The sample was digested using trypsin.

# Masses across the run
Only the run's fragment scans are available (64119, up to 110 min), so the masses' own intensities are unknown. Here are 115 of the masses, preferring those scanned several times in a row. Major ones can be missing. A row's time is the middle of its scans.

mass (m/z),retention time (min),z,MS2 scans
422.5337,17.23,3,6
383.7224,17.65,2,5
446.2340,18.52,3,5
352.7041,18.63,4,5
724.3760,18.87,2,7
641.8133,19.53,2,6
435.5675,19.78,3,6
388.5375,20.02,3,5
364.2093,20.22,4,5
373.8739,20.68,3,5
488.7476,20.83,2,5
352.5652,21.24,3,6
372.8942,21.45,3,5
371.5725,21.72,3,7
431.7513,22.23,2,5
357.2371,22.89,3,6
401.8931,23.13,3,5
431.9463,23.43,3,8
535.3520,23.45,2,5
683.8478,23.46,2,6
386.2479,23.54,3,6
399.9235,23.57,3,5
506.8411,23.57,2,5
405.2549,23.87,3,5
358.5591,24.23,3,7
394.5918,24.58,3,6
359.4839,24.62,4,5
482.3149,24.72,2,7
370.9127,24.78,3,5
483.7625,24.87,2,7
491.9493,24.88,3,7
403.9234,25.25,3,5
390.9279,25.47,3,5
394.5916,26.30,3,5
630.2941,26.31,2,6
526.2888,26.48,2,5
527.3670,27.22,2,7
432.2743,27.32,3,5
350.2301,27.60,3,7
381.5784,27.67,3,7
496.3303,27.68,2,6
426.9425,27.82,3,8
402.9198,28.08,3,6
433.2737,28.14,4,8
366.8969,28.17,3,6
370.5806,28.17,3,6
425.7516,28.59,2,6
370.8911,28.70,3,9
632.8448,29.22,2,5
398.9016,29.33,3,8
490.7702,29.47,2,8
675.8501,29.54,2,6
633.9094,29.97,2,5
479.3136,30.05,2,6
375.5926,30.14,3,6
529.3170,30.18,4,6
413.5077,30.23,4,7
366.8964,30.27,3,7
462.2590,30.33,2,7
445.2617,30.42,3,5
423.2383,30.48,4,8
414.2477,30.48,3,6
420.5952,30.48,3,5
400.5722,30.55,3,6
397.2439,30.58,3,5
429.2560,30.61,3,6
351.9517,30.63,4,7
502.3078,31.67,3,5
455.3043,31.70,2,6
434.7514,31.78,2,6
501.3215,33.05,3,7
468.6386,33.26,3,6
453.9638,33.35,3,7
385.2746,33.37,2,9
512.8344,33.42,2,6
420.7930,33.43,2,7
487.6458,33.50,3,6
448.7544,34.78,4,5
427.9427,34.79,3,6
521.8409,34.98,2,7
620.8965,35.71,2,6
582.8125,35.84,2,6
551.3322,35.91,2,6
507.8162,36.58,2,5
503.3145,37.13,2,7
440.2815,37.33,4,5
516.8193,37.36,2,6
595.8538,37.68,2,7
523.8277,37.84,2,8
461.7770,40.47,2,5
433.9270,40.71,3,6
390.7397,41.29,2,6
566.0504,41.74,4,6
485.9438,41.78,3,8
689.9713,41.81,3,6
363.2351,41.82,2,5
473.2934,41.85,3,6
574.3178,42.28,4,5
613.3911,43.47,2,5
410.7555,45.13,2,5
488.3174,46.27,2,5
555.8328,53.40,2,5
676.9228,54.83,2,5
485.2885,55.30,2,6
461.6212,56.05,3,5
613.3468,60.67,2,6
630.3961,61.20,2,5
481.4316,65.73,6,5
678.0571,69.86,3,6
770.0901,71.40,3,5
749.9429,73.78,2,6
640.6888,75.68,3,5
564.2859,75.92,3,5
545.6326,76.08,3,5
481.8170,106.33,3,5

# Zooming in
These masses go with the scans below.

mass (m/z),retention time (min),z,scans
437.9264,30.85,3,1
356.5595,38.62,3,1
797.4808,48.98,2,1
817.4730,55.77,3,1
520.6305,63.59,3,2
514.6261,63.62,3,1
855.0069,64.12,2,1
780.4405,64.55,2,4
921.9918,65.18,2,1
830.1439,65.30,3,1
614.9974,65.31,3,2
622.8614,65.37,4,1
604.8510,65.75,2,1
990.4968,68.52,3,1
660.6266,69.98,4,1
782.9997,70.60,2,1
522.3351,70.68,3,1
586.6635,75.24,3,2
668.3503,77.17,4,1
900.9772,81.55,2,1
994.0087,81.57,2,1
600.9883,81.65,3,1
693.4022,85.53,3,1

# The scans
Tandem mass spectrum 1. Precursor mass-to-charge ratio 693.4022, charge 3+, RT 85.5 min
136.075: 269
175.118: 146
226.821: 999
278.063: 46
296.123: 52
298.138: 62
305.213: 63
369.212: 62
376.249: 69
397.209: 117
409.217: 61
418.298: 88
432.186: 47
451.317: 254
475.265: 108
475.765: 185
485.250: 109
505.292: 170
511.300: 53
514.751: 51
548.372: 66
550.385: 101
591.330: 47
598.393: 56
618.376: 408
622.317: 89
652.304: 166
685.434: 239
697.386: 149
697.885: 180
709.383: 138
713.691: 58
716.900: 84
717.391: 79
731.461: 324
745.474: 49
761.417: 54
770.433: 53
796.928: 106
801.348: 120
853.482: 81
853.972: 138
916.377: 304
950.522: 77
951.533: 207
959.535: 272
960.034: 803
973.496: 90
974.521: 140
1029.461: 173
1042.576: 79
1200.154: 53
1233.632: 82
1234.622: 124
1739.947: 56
Peaks accounted for: 136.075 Y immonium | 685.434 y6 | 697.885 b9^2+ iso1 | 697.386 b9^2+ | 175.118 y1 | 796.928 b11^2+ | 418.298 b1 | 716.900 y12^2+ | 853.482 b12^2+ | 1042.576 y9 | 305.213 whole tag | 761.417 b10^2+ | 591.330 y10-NH3^2+
Suggested sequence: [TMTpro]-LVEAYRELDQALVVR (firm)

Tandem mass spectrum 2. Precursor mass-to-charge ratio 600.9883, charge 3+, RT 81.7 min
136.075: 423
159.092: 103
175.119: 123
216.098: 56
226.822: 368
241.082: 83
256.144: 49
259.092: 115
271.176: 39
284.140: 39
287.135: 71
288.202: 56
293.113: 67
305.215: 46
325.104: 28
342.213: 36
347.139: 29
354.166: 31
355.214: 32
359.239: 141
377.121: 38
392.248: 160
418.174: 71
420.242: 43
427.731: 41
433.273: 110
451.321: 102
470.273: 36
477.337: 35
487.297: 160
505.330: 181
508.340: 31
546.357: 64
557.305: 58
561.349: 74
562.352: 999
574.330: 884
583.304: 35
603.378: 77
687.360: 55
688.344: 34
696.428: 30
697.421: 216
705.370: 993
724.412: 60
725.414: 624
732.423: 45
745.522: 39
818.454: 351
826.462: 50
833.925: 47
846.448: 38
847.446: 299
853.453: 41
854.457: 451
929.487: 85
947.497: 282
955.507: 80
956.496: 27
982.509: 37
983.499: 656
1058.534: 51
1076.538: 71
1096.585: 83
Peaks accounted for: 562.352 b3 | 705.370 y6 | 574.330 y5 | 983.499 b6 | 725.414 b4 | 854.457 b5 | 136.075 Y immonium | 818.454 y7 | 947.497 y8 | 697.421 a4 | 505.330 b2 | 487.297 y4 | 392.248 b1 | 359.239 y3 | 175.119 y1 | 259.092 internal EE | 929.487 y8-H2O | 1096.585 b7 | 241.082 internal EE-H2O | 955.507 a6 | 287.135 internal SQA | 418.174 internal MSQA | 1076.538 y9 | 293.113 internal YE | 557.305 y5-NH3 | 216.098 internal SQ | 288.202 y2 | 687.360 y6-H2O | 1058.534 y9-H2O | 826.462 a5 | 305.215 whole tag | 271.176 y2-NH3 | 470.273 y4-NH3 | 342.213 y3-NH3 | 477.337 a2 | 688.344 y6-NH3 | 347.139 internal MSQ
Suggested sequence: [TMTpro]-SLGYEELMSQALR (firm)

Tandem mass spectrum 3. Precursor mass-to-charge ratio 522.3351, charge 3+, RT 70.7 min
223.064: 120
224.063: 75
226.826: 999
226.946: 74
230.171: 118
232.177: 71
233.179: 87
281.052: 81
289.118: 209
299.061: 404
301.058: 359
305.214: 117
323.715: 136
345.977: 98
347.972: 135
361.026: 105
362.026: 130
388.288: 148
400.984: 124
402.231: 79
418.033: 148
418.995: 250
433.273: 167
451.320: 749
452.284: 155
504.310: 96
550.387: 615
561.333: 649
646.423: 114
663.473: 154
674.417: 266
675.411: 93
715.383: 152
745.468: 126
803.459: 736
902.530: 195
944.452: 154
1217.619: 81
Peaks accounted for: 451.320 y1 | 803.459 b5 | 561.333 b3 | 550.387 y2 | 674.417 b4 | 902.530 b6 | 433.273 b1 | 663.473 y3 | 305.214 whole tag | 646.423 a4 | 504.310 b2
Suggested sequence: [TMTpro]-QAGIEVLVK[TMTpro] (firm)

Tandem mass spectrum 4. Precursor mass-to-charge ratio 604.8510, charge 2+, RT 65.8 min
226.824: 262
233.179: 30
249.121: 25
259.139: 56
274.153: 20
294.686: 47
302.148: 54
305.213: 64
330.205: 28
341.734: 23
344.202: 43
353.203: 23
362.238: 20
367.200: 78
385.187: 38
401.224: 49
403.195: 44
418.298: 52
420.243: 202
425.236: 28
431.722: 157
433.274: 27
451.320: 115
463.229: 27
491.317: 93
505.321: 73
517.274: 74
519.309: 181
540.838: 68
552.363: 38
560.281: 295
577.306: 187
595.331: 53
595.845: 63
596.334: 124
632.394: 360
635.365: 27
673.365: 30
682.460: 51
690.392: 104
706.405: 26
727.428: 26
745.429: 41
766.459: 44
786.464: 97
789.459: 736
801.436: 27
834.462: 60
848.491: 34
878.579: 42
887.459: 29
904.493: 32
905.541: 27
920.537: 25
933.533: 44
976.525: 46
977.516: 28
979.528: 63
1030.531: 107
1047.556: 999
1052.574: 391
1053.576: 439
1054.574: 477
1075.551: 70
Peaks accounted for: 789.459 y7 | 632.394 b3 | 560.281 y5-NH3 | 420.243 b1 | 577.306 y5 | 519.309 b2 | 596.334 parent-NH3^2+ | 690.392 y6 | 786.464 b5 | 491.317 a2 | 305.213 whole tag | 595.845 parent-H2O^2+ | 259.139 y2-NH3 | 302.148 internal PGF | 933.533 b6 | 403.195 internal PGFT | 673.365 y6-NH3 | 463.229 y4-NH3 | 905.541 a6
Suggested sequence: [TMTpro]-DVLPGFTR (firm)

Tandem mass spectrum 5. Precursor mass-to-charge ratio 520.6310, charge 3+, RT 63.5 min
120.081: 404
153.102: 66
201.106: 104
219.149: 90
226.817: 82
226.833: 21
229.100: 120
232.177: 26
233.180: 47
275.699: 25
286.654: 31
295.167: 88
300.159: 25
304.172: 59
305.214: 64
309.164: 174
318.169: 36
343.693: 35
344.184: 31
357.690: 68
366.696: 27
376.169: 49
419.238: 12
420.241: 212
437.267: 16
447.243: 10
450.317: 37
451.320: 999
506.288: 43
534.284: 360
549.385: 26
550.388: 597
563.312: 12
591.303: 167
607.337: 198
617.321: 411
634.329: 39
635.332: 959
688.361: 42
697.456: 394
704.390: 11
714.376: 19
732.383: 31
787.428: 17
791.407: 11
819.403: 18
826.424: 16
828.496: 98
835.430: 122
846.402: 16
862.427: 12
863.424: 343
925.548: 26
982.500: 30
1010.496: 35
Peaks accounted for: 451.320 y1 | 635.332 b3 | 550.388 y2 | 617.321 b3-H2O | 120.081 F immonium | 697.456 y3 | 534.284 b2 | 863.424 b5 | 420.241 b1 | 607.337 a3 | 835.430 a5 | 229.100 internal PM | 201.106 internal PM-CO | 828.496 y4 | 305.214 whole tag | 376.169 internal PMF | 506.288 a2 | 1010.496 b6 | 732.383 b4 | 982.500 a6 | 925.548 y5 | 275.699 y2^2+ | 714.376 b4-H2O | 846.402 b5-NH3 | 704.390 a4
Suggested sequence: [TMTpro]-DNTPMFVK[TMTpro] (firm)

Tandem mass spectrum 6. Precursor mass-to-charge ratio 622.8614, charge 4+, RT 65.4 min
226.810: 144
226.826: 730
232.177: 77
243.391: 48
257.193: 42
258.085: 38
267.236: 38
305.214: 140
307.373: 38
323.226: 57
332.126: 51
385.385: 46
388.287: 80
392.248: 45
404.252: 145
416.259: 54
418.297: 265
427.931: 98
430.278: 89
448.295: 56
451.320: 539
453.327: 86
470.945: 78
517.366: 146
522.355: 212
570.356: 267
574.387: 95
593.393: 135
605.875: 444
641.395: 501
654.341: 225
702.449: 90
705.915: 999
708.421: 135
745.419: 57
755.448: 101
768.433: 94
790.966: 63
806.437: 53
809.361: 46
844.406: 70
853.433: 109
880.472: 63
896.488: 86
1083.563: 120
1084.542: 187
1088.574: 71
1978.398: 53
Peaks accounted for: 705.915 b8^2+ | 451.320 y1 | 641.395 b7^2+ | 605.875 b6^2+ | 570.356 b5^2+ | 522.355 y2 | 305.214 whole tag | 593.393 y3 | 708.421 y4 | 755.448 b9^2+ | 790.966 b10^2+ | 448.295 b3^2+
Suggested sequence: [TMTpro]-K[TMTpro]GTPFAAQ[Deamidated]VAAEDAAK[TMTpro] (firm)

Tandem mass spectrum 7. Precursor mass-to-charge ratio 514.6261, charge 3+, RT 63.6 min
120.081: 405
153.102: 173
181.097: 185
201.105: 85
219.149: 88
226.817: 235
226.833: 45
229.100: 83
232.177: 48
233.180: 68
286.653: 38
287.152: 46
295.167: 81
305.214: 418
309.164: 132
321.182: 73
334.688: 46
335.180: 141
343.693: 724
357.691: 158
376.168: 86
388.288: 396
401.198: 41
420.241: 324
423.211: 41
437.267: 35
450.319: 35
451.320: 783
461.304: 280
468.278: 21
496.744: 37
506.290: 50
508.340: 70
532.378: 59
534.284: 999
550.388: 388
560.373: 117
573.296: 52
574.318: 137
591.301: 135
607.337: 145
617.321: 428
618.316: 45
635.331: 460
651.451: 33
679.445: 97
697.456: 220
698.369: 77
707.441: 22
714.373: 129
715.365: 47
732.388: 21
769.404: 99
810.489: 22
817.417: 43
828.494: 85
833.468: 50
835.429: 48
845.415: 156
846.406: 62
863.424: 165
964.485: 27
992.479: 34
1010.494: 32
Peaks accounted for: -
Suggested sequence: no peptide assigned

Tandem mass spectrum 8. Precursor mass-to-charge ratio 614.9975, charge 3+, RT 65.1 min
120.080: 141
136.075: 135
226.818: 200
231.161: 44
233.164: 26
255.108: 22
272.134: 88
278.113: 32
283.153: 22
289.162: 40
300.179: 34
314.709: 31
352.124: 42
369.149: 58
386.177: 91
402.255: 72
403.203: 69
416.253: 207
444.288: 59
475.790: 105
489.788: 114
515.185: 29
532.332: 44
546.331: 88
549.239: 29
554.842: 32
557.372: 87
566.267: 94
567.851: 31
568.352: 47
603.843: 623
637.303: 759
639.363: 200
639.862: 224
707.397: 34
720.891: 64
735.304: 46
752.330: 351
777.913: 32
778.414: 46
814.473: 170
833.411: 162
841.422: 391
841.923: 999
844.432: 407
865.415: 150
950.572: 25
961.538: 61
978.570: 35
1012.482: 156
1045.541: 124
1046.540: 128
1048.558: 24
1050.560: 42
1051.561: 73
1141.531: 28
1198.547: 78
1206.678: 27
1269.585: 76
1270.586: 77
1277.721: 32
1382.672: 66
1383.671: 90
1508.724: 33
Peaks accounted for: 637.303 y5 | 603.843 b8^2+ | 752.330 y6 | 639.862 b9^2+ iso1 | 416.253 b5^2+ | 639.363 b9^2+ | 814.473 b5-NH3 | 1012.482 y8 | 865.415 y7 | 120.080 F immonium | 136.075 Y immonium | 489.788 b6^2+ | 566.267 y4 | 386.177 y3-NH3 | 1383.671 y12 iso1 | 546.331 b7^2+ | 272.134 y2-NH3 | 557.372 b2-NH3 | 1198.547 y10 | 1270.586 y11 iso1 | 1269.585 y11 | 403.203 y3 | 1382.672 y12 | 720.891 b10^2+ | 961.538 b6-NH3 | 778.414 b11^2+ iso1 | 735.304 y6-NH3 | 231.161 b1^2+ | 289.162 y2 | 978.570 b6 | 777.913 b11^2+ | 278.113 internal YN | 1277.721 b9 | 314.709 b3-NH3^2+ | 549.239 y4-NH3 | 1141.531 y9 | 1206.678 b8 | 950.572 a6
Suggested sequence: [TMTpro]-RLAGEFLDAYNNR (firm)

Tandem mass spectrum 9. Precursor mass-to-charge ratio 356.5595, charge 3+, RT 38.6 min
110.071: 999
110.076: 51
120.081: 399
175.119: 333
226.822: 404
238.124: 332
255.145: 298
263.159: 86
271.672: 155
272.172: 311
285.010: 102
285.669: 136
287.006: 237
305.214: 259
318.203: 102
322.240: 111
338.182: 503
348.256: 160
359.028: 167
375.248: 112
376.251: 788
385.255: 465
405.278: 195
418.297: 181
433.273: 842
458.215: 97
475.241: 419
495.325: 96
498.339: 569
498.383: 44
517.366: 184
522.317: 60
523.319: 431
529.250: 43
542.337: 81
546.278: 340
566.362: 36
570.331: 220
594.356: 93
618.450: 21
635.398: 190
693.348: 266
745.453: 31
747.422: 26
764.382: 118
Peaks accounted for: 110.071 H immonium | 433.273 b2 | 376.251 b1 | 385.255 y3 | 175.119 y1 | 272.172 y2 | 255.145 y2-NH3 | 305.214 whole tag | 405.278 a2 | 635.398 y5 | 348.256 a1 | 318.203 y5^2+ | 522.317 y4
Suggested sequence: [TMTpro]-AGLHIPR (firm)

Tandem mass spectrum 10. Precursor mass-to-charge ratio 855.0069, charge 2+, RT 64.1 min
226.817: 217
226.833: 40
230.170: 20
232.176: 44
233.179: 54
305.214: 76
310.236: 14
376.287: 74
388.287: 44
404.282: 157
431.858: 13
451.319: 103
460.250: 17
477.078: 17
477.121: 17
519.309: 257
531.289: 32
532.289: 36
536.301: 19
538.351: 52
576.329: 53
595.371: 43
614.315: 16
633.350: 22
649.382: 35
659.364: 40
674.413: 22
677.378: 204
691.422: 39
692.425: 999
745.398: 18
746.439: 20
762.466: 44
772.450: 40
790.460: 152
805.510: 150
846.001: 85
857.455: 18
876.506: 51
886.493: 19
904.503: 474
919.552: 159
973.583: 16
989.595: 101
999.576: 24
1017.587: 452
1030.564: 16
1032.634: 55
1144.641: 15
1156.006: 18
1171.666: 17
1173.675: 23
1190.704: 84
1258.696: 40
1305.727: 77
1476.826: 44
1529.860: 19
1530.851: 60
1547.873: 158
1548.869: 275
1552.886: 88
Peaks accounted for: 692.425 y4 | 904.503 b6 | 1017.587 b7 | 519.309 b2 | 677.378 b4 | 919.552 y6 | 404.282 b1 | 790.460 b5 | 805.510 y5 | 451.319 y1 | 989.595 a7 | 846.001 parent-H2O^2+ | 1190.704 y9 | 1305.727 y10 | 305.214 whole tag | 376.287 a1 | 1032.634 y7 | 576.329 b3 | 538.351 y2 | 876.506 a6 | 762.466 a5 | 595.371 y3 | 772.450 b5-H2O | 1258.696 b10 | 659.364 b4-H2O | 649.382 a4 | 999.576 b7-H2O | 1173.675 y9-NH3 | 674.413 y4-H2O | 886.493 b6-H2O | 1171.666 b9
Suggested sequence: [TMTpro]-VDGTINLPGSK[TMTpro] (firm)

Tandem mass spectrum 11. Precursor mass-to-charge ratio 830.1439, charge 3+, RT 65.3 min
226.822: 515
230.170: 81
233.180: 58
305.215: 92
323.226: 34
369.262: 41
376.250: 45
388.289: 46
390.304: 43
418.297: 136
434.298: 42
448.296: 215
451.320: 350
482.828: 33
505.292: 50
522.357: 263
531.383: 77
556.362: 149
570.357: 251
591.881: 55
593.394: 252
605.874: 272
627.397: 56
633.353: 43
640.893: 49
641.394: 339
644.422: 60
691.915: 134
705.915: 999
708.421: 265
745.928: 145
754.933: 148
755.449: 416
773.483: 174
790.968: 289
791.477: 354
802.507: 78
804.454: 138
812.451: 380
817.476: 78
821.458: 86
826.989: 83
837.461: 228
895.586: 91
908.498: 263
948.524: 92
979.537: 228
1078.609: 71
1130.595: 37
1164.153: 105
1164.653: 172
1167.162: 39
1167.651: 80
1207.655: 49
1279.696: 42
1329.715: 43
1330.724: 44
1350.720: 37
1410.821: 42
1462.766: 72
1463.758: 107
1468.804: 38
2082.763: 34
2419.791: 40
Same neutral mass as scan 6, at another charge and at about the same time. Shared peaks include that scan's b7^2+, b8^2+, b9^2+, b10^2+, y1, y2, y3 and y4.
Peaks accounted for: 705.915 b8^2+ | 755.449 b9^2+ | 791.477 b10^2+ iso1 | 451.320 y1 | 641.394 b7^2+ | 790.968 b10^2+ | 605.874 b6^2+ | 708.421 y4 | 522.357 y2 | 908.498 y6 | 593.394 y3 | 570.357 b5^2+ | 837.461 y5 | 979.537 y7 | 448.296 b3^2+ | 305.215 whole tag | 948.524 b13^2+ | 895.586 b3 | 817.476 b11-H2O^2+ | 1078.609 y8 | 1207.655 y9 | 434.298 y1-NH3 | 1410.821 b8 | 369.262 b1^2+
Suggested sequence: [TMTpro]-K[TMTpro]GTPFAAQ[Deamidated]VAAEDAAK[TMTpro] (firm)

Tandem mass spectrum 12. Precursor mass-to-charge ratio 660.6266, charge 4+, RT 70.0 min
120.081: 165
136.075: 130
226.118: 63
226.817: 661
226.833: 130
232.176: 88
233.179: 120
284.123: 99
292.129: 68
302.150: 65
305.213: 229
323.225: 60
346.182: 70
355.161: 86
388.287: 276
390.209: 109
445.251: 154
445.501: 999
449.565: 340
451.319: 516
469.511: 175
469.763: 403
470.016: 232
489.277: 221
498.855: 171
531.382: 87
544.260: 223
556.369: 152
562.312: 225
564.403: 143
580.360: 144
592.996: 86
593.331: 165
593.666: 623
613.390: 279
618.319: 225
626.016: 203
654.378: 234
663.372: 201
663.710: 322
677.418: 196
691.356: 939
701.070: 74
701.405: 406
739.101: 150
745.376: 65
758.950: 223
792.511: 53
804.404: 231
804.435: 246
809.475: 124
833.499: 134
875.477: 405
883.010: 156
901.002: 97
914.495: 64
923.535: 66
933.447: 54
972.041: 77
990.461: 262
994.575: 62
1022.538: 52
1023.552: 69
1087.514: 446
Peaks accounted for: 691.356 b4 | 451.319 y1 | 875.477 b6 | 613.390 y5^2+ | 804.435 b5 | 305.213 whole tag | 562.312 b3 | 758.950 y7^2+ | 677.418 y6^2+ | 498.855 y3^2+ | 120.081 F immonium | 883.010 y9^2+ | 556.369 y4^2+ | 564.403 y2 | 136.075 Y immonium | 809.475 y8^2+ | 1022.538 b7
Suggested sequence: [TMTpro]-EGAELAFTYQNDK[TMTpro]LK[TMTpro] (firm)

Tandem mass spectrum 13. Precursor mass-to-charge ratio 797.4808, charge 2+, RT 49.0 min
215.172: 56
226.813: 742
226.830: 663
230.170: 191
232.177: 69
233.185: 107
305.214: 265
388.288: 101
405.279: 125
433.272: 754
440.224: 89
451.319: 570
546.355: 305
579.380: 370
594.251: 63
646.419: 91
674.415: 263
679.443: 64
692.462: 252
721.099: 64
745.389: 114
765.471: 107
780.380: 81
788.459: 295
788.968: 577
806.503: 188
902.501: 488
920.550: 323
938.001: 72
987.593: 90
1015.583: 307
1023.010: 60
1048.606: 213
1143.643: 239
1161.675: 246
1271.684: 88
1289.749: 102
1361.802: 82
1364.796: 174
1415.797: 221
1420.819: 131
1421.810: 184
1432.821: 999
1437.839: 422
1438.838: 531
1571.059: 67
Peaks accounted for: 433.272 b1 | 788.968 parent-NH3^2+ | 451.319 y1 | 902.501 b5 | 579.380 y2 | 920.550 y5 | 1015.583 b6 | 546.355 b2 | 788.459 b4 | 305.214 whole tag | 674.415 b3 | 692.462 y3 | 1143.643 b7 | 1048.606 y6 | 806.503 y4 | 405.279 a1 | 646.419 a3 | 987.593 a6
Suggested sequence: [TMTpro]-QLQNNLQK[TMTpro] (firm)

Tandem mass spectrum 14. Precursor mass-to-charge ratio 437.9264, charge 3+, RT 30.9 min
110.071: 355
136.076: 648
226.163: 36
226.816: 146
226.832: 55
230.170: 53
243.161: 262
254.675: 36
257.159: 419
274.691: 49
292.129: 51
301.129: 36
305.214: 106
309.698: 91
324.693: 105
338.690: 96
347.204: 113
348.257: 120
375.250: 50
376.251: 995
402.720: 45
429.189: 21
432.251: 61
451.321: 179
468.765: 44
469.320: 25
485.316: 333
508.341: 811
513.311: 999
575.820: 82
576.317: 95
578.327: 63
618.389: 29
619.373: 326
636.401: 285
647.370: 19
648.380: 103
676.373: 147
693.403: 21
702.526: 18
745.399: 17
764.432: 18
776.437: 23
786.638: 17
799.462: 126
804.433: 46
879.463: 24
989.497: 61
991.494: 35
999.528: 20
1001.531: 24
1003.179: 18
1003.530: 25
Peaks accounted for: -
Suggested sequence: no confident match

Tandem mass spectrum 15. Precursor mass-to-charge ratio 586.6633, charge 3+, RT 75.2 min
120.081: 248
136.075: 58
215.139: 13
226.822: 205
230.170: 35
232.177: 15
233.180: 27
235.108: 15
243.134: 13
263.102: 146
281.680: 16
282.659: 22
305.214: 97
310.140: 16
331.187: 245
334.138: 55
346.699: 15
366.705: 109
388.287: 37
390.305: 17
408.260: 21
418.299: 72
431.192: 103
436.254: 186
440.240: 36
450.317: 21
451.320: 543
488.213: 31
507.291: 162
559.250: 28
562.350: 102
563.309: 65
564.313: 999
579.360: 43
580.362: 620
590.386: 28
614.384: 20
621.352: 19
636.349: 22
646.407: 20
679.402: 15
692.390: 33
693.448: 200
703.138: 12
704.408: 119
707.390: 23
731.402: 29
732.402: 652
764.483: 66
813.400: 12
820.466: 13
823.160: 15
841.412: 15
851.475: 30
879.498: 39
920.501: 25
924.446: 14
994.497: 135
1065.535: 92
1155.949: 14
Peaks accounted for: 564.313 b3 | 732.402 b5 | 580.362 y2 | 451.320 y1 | 120.081 F immonium | 693.448 y3 | 436.254 b1 | 507.291 b2 | 263.102 internal FD | 994.497 b7 | 704.408 a5 | 431.192 internal PAFD | 562.350 y2-H2O | 305.214 whole tag | 1065.535 b8 | 764.483 y4 | 334.138 internal AFD | 408.260 a1 | 281.680 y2-H2O^2+ | 235.108 internal FD-CO | 215.139 internal LE-CO | 243.134 internal LE
Suggested sequence: [TMTpro]-MAGPAFDALEK[TMTpro] (firm)

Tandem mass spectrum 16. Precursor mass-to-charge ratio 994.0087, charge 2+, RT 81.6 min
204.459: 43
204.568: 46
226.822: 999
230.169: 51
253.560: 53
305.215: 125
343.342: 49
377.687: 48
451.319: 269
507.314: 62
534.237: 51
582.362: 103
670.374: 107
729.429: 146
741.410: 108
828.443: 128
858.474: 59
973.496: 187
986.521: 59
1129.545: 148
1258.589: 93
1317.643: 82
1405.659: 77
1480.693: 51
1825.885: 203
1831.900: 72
Peaks accounted for: 451.319 y1 | 973.496 y5 | 1129.545 b7 | 729.429 y3 | 828.443 b5 | 305.215 whole tag | 741.410 b4 | 670.374 b3 | 582.362 y2 | 1258.589 b8 | 1317.643 y8 | 1405.659 b9 | 507.314 b2 | 858.474 y4 | 1480.693 y9
Suggested sequence: [TMTpro]-TTYASWDEFMK[TMTpro] (firm)

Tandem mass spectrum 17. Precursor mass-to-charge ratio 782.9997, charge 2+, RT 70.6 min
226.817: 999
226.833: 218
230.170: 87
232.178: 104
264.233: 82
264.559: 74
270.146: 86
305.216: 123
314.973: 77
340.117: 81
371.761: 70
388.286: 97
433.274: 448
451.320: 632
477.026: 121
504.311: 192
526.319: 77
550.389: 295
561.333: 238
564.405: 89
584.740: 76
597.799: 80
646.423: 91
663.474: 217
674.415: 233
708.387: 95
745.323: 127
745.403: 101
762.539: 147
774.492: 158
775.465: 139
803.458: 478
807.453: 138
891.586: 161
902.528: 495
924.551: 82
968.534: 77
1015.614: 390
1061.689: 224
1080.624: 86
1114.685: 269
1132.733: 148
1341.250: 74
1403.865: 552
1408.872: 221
The same neutral mass as scan 3, in a different charge state and at about the same time. Recurring here: scan 3's b2, b3, b4, b5, b6, y1, y2 and y3.
Peaks accounted for: 451.320 y1 | 902.528 b6 | 803.458 b5 | 433.274 b1 | 1015.614 b7 | 550.389 y2 | 1114.685 b8 | 561.333 b3 | 674.415 b4 | 1061.689 y7 | 663.474 y3 | 504.311 b2 | 891.586 y5 | 774.492 parent-NH3^2+ | 1132.733 y8 | 762.539 y4 | 775.465 a5 | 305.216 whole tag | 646.423 a4
Suggested sequence: [TMTpro]-QAGIEVLVK[TMTpro] (firm)

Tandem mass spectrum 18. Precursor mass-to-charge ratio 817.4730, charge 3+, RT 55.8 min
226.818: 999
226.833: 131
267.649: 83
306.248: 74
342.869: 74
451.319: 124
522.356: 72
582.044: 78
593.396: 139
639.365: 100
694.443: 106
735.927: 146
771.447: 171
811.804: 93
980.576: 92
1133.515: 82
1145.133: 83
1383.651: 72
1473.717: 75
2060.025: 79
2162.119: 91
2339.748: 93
Peaks accounted for: 771.447 b8^2+ | 735.927 b7^2+ | 593.396 y3 | 451.319 y1 | 694.443 y4 | 811.804 parent-NH3^3+ | 980.576 y7 | 522.356 y2
Suggested sequence: [TMTpro]-EK[TMTpro]ISEFQASQTAAK[TMTpro] (good)

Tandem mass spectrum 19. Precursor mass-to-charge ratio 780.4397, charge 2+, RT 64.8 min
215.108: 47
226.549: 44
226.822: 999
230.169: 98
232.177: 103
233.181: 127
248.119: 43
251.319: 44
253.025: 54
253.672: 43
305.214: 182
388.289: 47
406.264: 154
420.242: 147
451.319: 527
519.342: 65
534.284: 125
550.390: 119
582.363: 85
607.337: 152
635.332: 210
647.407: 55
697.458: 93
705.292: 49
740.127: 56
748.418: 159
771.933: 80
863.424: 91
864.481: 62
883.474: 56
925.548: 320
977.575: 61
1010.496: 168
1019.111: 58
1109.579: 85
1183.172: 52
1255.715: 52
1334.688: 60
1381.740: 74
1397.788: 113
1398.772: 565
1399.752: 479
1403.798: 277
The same neutral mass as scan 5, at another charge. Recurring here: scan 5's b2, b3, b5, b6, y1, y2, y3 and y5.
Peaks accounted for: 451.319 y1 | 925.548 y5 | 635.332 b3 | 305.214 whole tag | 1010.496 b6 | 607.337 a3 | 420.242 b1 | 534.284 b2 | 550.390 y2 | 697.458 y3 | 863.424 b5 | 771.933 parent-NH3^2+
Suggested sequence: [TMTpro]-DNTPMFVK[TMTpro] (firm)

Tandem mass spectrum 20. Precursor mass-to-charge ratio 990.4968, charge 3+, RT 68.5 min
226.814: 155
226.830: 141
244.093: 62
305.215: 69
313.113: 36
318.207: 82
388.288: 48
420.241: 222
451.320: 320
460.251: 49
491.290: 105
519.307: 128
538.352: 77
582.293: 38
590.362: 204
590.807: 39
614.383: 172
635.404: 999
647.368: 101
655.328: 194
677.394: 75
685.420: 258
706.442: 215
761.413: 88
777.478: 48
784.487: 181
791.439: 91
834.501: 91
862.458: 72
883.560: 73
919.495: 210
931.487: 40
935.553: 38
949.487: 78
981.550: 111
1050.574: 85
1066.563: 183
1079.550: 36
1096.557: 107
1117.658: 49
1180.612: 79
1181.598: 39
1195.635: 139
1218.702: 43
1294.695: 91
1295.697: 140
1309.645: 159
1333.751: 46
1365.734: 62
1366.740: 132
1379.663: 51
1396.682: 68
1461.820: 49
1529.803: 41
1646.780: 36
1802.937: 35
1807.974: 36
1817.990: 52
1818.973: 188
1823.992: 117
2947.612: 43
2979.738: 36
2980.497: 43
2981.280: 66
Peaks accounted for: 635.404 y3 | 451.320 y1 | 706.442 y4 | 919.495 b5 | 590.362 b2 | 1066.563 b6 | 1309.645 b8 | 491.290 b1 | 834.501 y6 | 791.439 b4 | 1050.574 y8 | 318.207 y3^2+ | 1180.612 b7 | 538.352 y2 | 677.394 b3 | 305.215 whole tag | 1396.682 b9 | 244.093 internal NE | 1379.663 b9-NH3 | 777.478 y5 | 935.553 y7 | 1646.780 b11
Suggested sequence: [TMTpro]-WVSNQFNESYSSSVDTGAAPSK[TMTpro] (firm)
Likely also present: [TMTpro]-DVQNTSFVVAYK[TMTpro], charge 2, m/z 990.06; its peaks: 519.307 b2 | 614.383 y2 | 647.368 b3 | 685.420 y3 | 761.413 b4 | 784.487 y4 | 862.458 b5 | 883.560 y5 | 949.487 b6 | 1096.557 b7 | 1117.658 y7 | 1195.635 b8 | 1218.702 y8 | 1294.695 b9 | 1365.734 b10

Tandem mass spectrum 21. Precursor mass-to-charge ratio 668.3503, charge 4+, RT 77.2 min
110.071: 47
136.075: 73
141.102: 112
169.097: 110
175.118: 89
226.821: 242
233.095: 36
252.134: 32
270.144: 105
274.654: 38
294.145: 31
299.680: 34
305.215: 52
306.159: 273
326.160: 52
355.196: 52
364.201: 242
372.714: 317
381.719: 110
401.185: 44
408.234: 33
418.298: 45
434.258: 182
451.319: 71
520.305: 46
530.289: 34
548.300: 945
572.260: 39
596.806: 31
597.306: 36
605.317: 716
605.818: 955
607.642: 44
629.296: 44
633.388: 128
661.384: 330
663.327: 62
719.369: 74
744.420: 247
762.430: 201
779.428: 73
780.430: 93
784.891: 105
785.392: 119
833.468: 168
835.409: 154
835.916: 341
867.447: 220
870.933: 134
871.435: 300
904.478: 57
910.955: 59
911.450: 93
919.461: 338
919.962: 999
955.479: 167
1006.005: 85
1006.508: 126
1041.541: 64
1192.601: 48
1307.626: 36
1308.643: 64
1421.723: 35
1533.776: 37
Peaks accounted for: 605.818 y9^2+ iso1 | 548.300 b2 | 605.317 y9^2+ | 919.461 y15^2+ | 661.384 b3 | 306.159 y2 | 744.420 b4-H2O | 867.447 y7 | 762.430 b4 | 434.258 b1 | 833.468 b5 | 835.409 y13^2+ | 870.933 y14^2+ | 633.388 a3 | 785.392 y12^2+ iso1 | 141.102 internal AP-CO | 169.097 internal AP | 784.891 y12^2+ | 270.144 internal TAP | 911.450 y15-NH3^2+ iso1 | 175.118 y1 | 719.369 y11^2+ | 1041.541 b16-NH3^2+ | 910.955 y15-NH3^2+ | 305.215 whole tag | 1192.601 y9-NH3 | 110.071 H immonium | 520.305 a2 | 629.296 internal PATMID | 401.185 internal PATM | 572.260 y4 | 1307.626 y10-NH3 | 597.306 y9-NH3^2+ iso1 | 233.095 internal TM | 530.289 b2-H2O | 252.134 internal TAP-H2O | 596.806 y9-NH3^2+
Suggested sequence: [TMTpro]-Q[Deamidated]NLTAPATMIDWRPVVHEMR (firm)

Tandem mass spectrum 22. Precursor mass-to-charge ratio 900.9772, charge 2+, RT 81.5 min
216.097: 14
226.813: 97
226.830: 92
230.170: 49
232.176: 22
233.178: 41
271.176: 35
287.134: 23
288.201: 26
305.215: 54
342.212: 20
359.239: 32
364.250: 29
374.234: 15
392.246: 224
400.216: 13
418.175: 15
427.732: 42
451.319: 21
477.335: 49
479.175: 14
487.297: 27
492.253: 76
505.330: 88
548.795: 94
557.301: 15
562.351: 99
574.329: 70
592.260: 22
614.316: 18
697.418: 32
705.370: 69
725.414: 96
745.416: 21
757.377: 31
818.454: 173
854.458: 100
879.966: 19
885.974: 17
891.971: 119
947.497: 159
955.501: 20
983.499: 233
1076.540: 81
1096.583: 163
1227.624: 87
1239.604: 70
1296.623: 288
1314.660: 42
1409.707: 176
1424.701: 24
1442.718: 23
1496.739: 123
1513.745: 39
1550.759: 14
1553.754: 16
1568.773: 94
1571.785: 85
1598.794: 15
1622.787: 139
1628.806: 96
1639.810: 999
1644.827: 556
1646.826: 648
Same neutral mass as scan 2, at another charge and at about the same time. Shared peaks include that scan's y2, y3, y4, y5, y6, y7, y8 and y9.
Peaks accounted for: 1296.623 y11 | 983.499 b6 | 392.246 b1 | 1409.707 y12 | 818.454 y7 | 1096.583 b7 | 947.497 y8 | 891.971 parent-H2O^2+ | 854.458 b5 | 562.351 b3 | 725.414 b4 | 505.330 b2 | 1227.624 b8 | 1076.540 y9 | 574.329 y5 | 1239.604 y10 | 705.370 y6 | 305.215 whole tag | 477.335 a2 | 1314.660 b9 | 1513.745 b11 | 271.176 y2-NH3 | 359.239 y3 | 697.418 a4 | 364.250 a1 | 487.297 y4 | 288.201 y2 | 1424.701 b10-H2O | 1442.718 b10 | 287.134 internal SQA | 342.212 y3-NH3 | 955.501 a6 | 557.301 y5-NH3 | 418.175 internal MSQA | 216.097 internal SQ | 479.175 internal GYEE | 400.216 internal SQAL
Suggested sequence: [TMTpro]-SLGYEELMSQALR (firm)

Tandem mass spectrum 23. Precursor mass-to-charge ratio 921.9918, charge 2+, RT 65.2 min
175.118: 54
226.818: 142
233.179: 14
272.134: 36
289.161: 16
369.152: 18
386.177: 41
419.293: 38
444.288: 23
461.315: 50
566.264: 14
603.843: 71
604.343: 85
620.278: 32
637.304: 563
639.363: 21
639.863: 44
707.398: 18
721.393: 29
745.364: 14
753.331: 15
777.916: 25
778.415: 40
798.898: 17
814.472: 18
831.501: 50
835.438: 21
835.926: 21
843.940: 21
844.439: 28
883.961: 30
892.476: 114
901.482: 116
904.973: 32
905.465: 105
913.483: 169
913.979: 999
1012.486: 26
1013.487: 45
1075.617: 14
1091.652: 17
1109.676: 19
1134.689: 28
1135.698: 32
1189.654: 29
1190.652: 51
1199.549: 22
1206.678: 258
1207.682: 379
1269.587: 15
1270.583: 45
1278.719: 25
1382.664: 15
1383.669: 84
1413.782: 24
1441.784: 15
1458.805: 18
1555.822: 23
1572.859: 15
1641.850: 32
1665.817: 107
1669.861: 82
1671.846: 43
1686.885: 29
The same neutral mass as scan 8, in a different charge state and at about the same time. The peaks in common include that scan's b9^2+, b11^2+, y2, y4, y5, y8, y11 and y12.
Peaks accounted for: 637.304 y5 | 1207.682 b8 iso1 | 1206.678 b8 | 913.483 parent-NH3^2+ | 604.343 b8^2+ iso1 | 603.843 b8^2+ | 175.118 y1 | 831.501 b5 | 461.315 b1 | 386.177 y3-NH3 | 778.415 b11^2+ iso1 | 272.134 y2-NH3 | 620.278 y5-NH3 | 1189.654 b8-NH3 | 1012.486 y8 | 777.916 b11^2+ | 639.363 b9^2+ | 814.472 b5-NH3 | 1091.652 b7 | 289.161 y2 | 1382.664 y12 | 1269.587 y11 | 566.264 y4
Suggested sequence: [TMTpro]-RLAGEFLDAYNNR (firm)

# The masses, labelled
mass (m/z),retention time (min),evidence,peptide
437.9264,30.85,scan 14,unlabelled
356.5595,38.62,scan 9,[TMTpro]-AGLHIPR
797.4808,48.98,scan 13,[TMTpro]-QLQNNLQK[TMTpro]
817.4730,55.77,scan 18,[TMTpro]-EK[TMTpro]ISEFQASQTAAK[TMTpro]
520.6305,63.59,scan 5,[TMTpro]-DNTPMFVK[TMTpro]
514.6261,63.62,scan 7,unlabelled
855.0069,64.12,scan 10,[TMTpro]-VDGTINLPGSK[TMTpro]
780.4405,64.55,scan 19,[TMTpro]-DNTPMFVK[TMTpro]
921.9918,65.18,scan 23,[TMTpro]-RLAGEFLDAYNNR
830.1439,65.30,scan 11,[TMTpro]-K[TMTpro]GTPFAAQ[Deamidated]VAAEDAAK[TMTpro]
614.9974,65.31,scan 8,[TMTpro]-RLAGEFLDAYNNR
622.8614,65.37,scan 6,[TMTpro]-K[TMTpro]GTPFAAQ[Deamidated]VAAEDAAK[TMTpro]
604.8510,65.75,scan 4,[TMTpro]-DVLPGFTR
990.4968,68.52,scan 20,[TMTpro]-WVSNQFNESYSSSVDTGAAPSK[TMTpro]
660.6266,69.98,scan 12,[TMTpro]-EGAELAFTYQNDK[TMTpro]LK[TMTpro]
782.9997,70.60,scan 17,[TMTpro]-QAGIEVLVK[TMTpro]
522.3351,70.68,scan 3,[TMTpro]-QAGIEVLVK[TMTpro]
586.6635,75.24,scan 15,[TMTpro]-MAGPAFDALEK[TMTpro]
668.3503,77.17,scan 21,[TMTpro]-Q[Deamidated]NLTAPATMIDWRPVVHEMR
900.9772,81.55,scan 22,[TMTpro]-SLGYEELMSQALR
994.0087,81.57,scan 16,[TMTpro]-TTYASWDEFMK[TMTpro]
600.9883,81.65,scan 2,[TMTpro]-SLGYEELMSQALR
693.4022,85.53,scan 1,[TMTpro]-LVEAYRELDQALVVR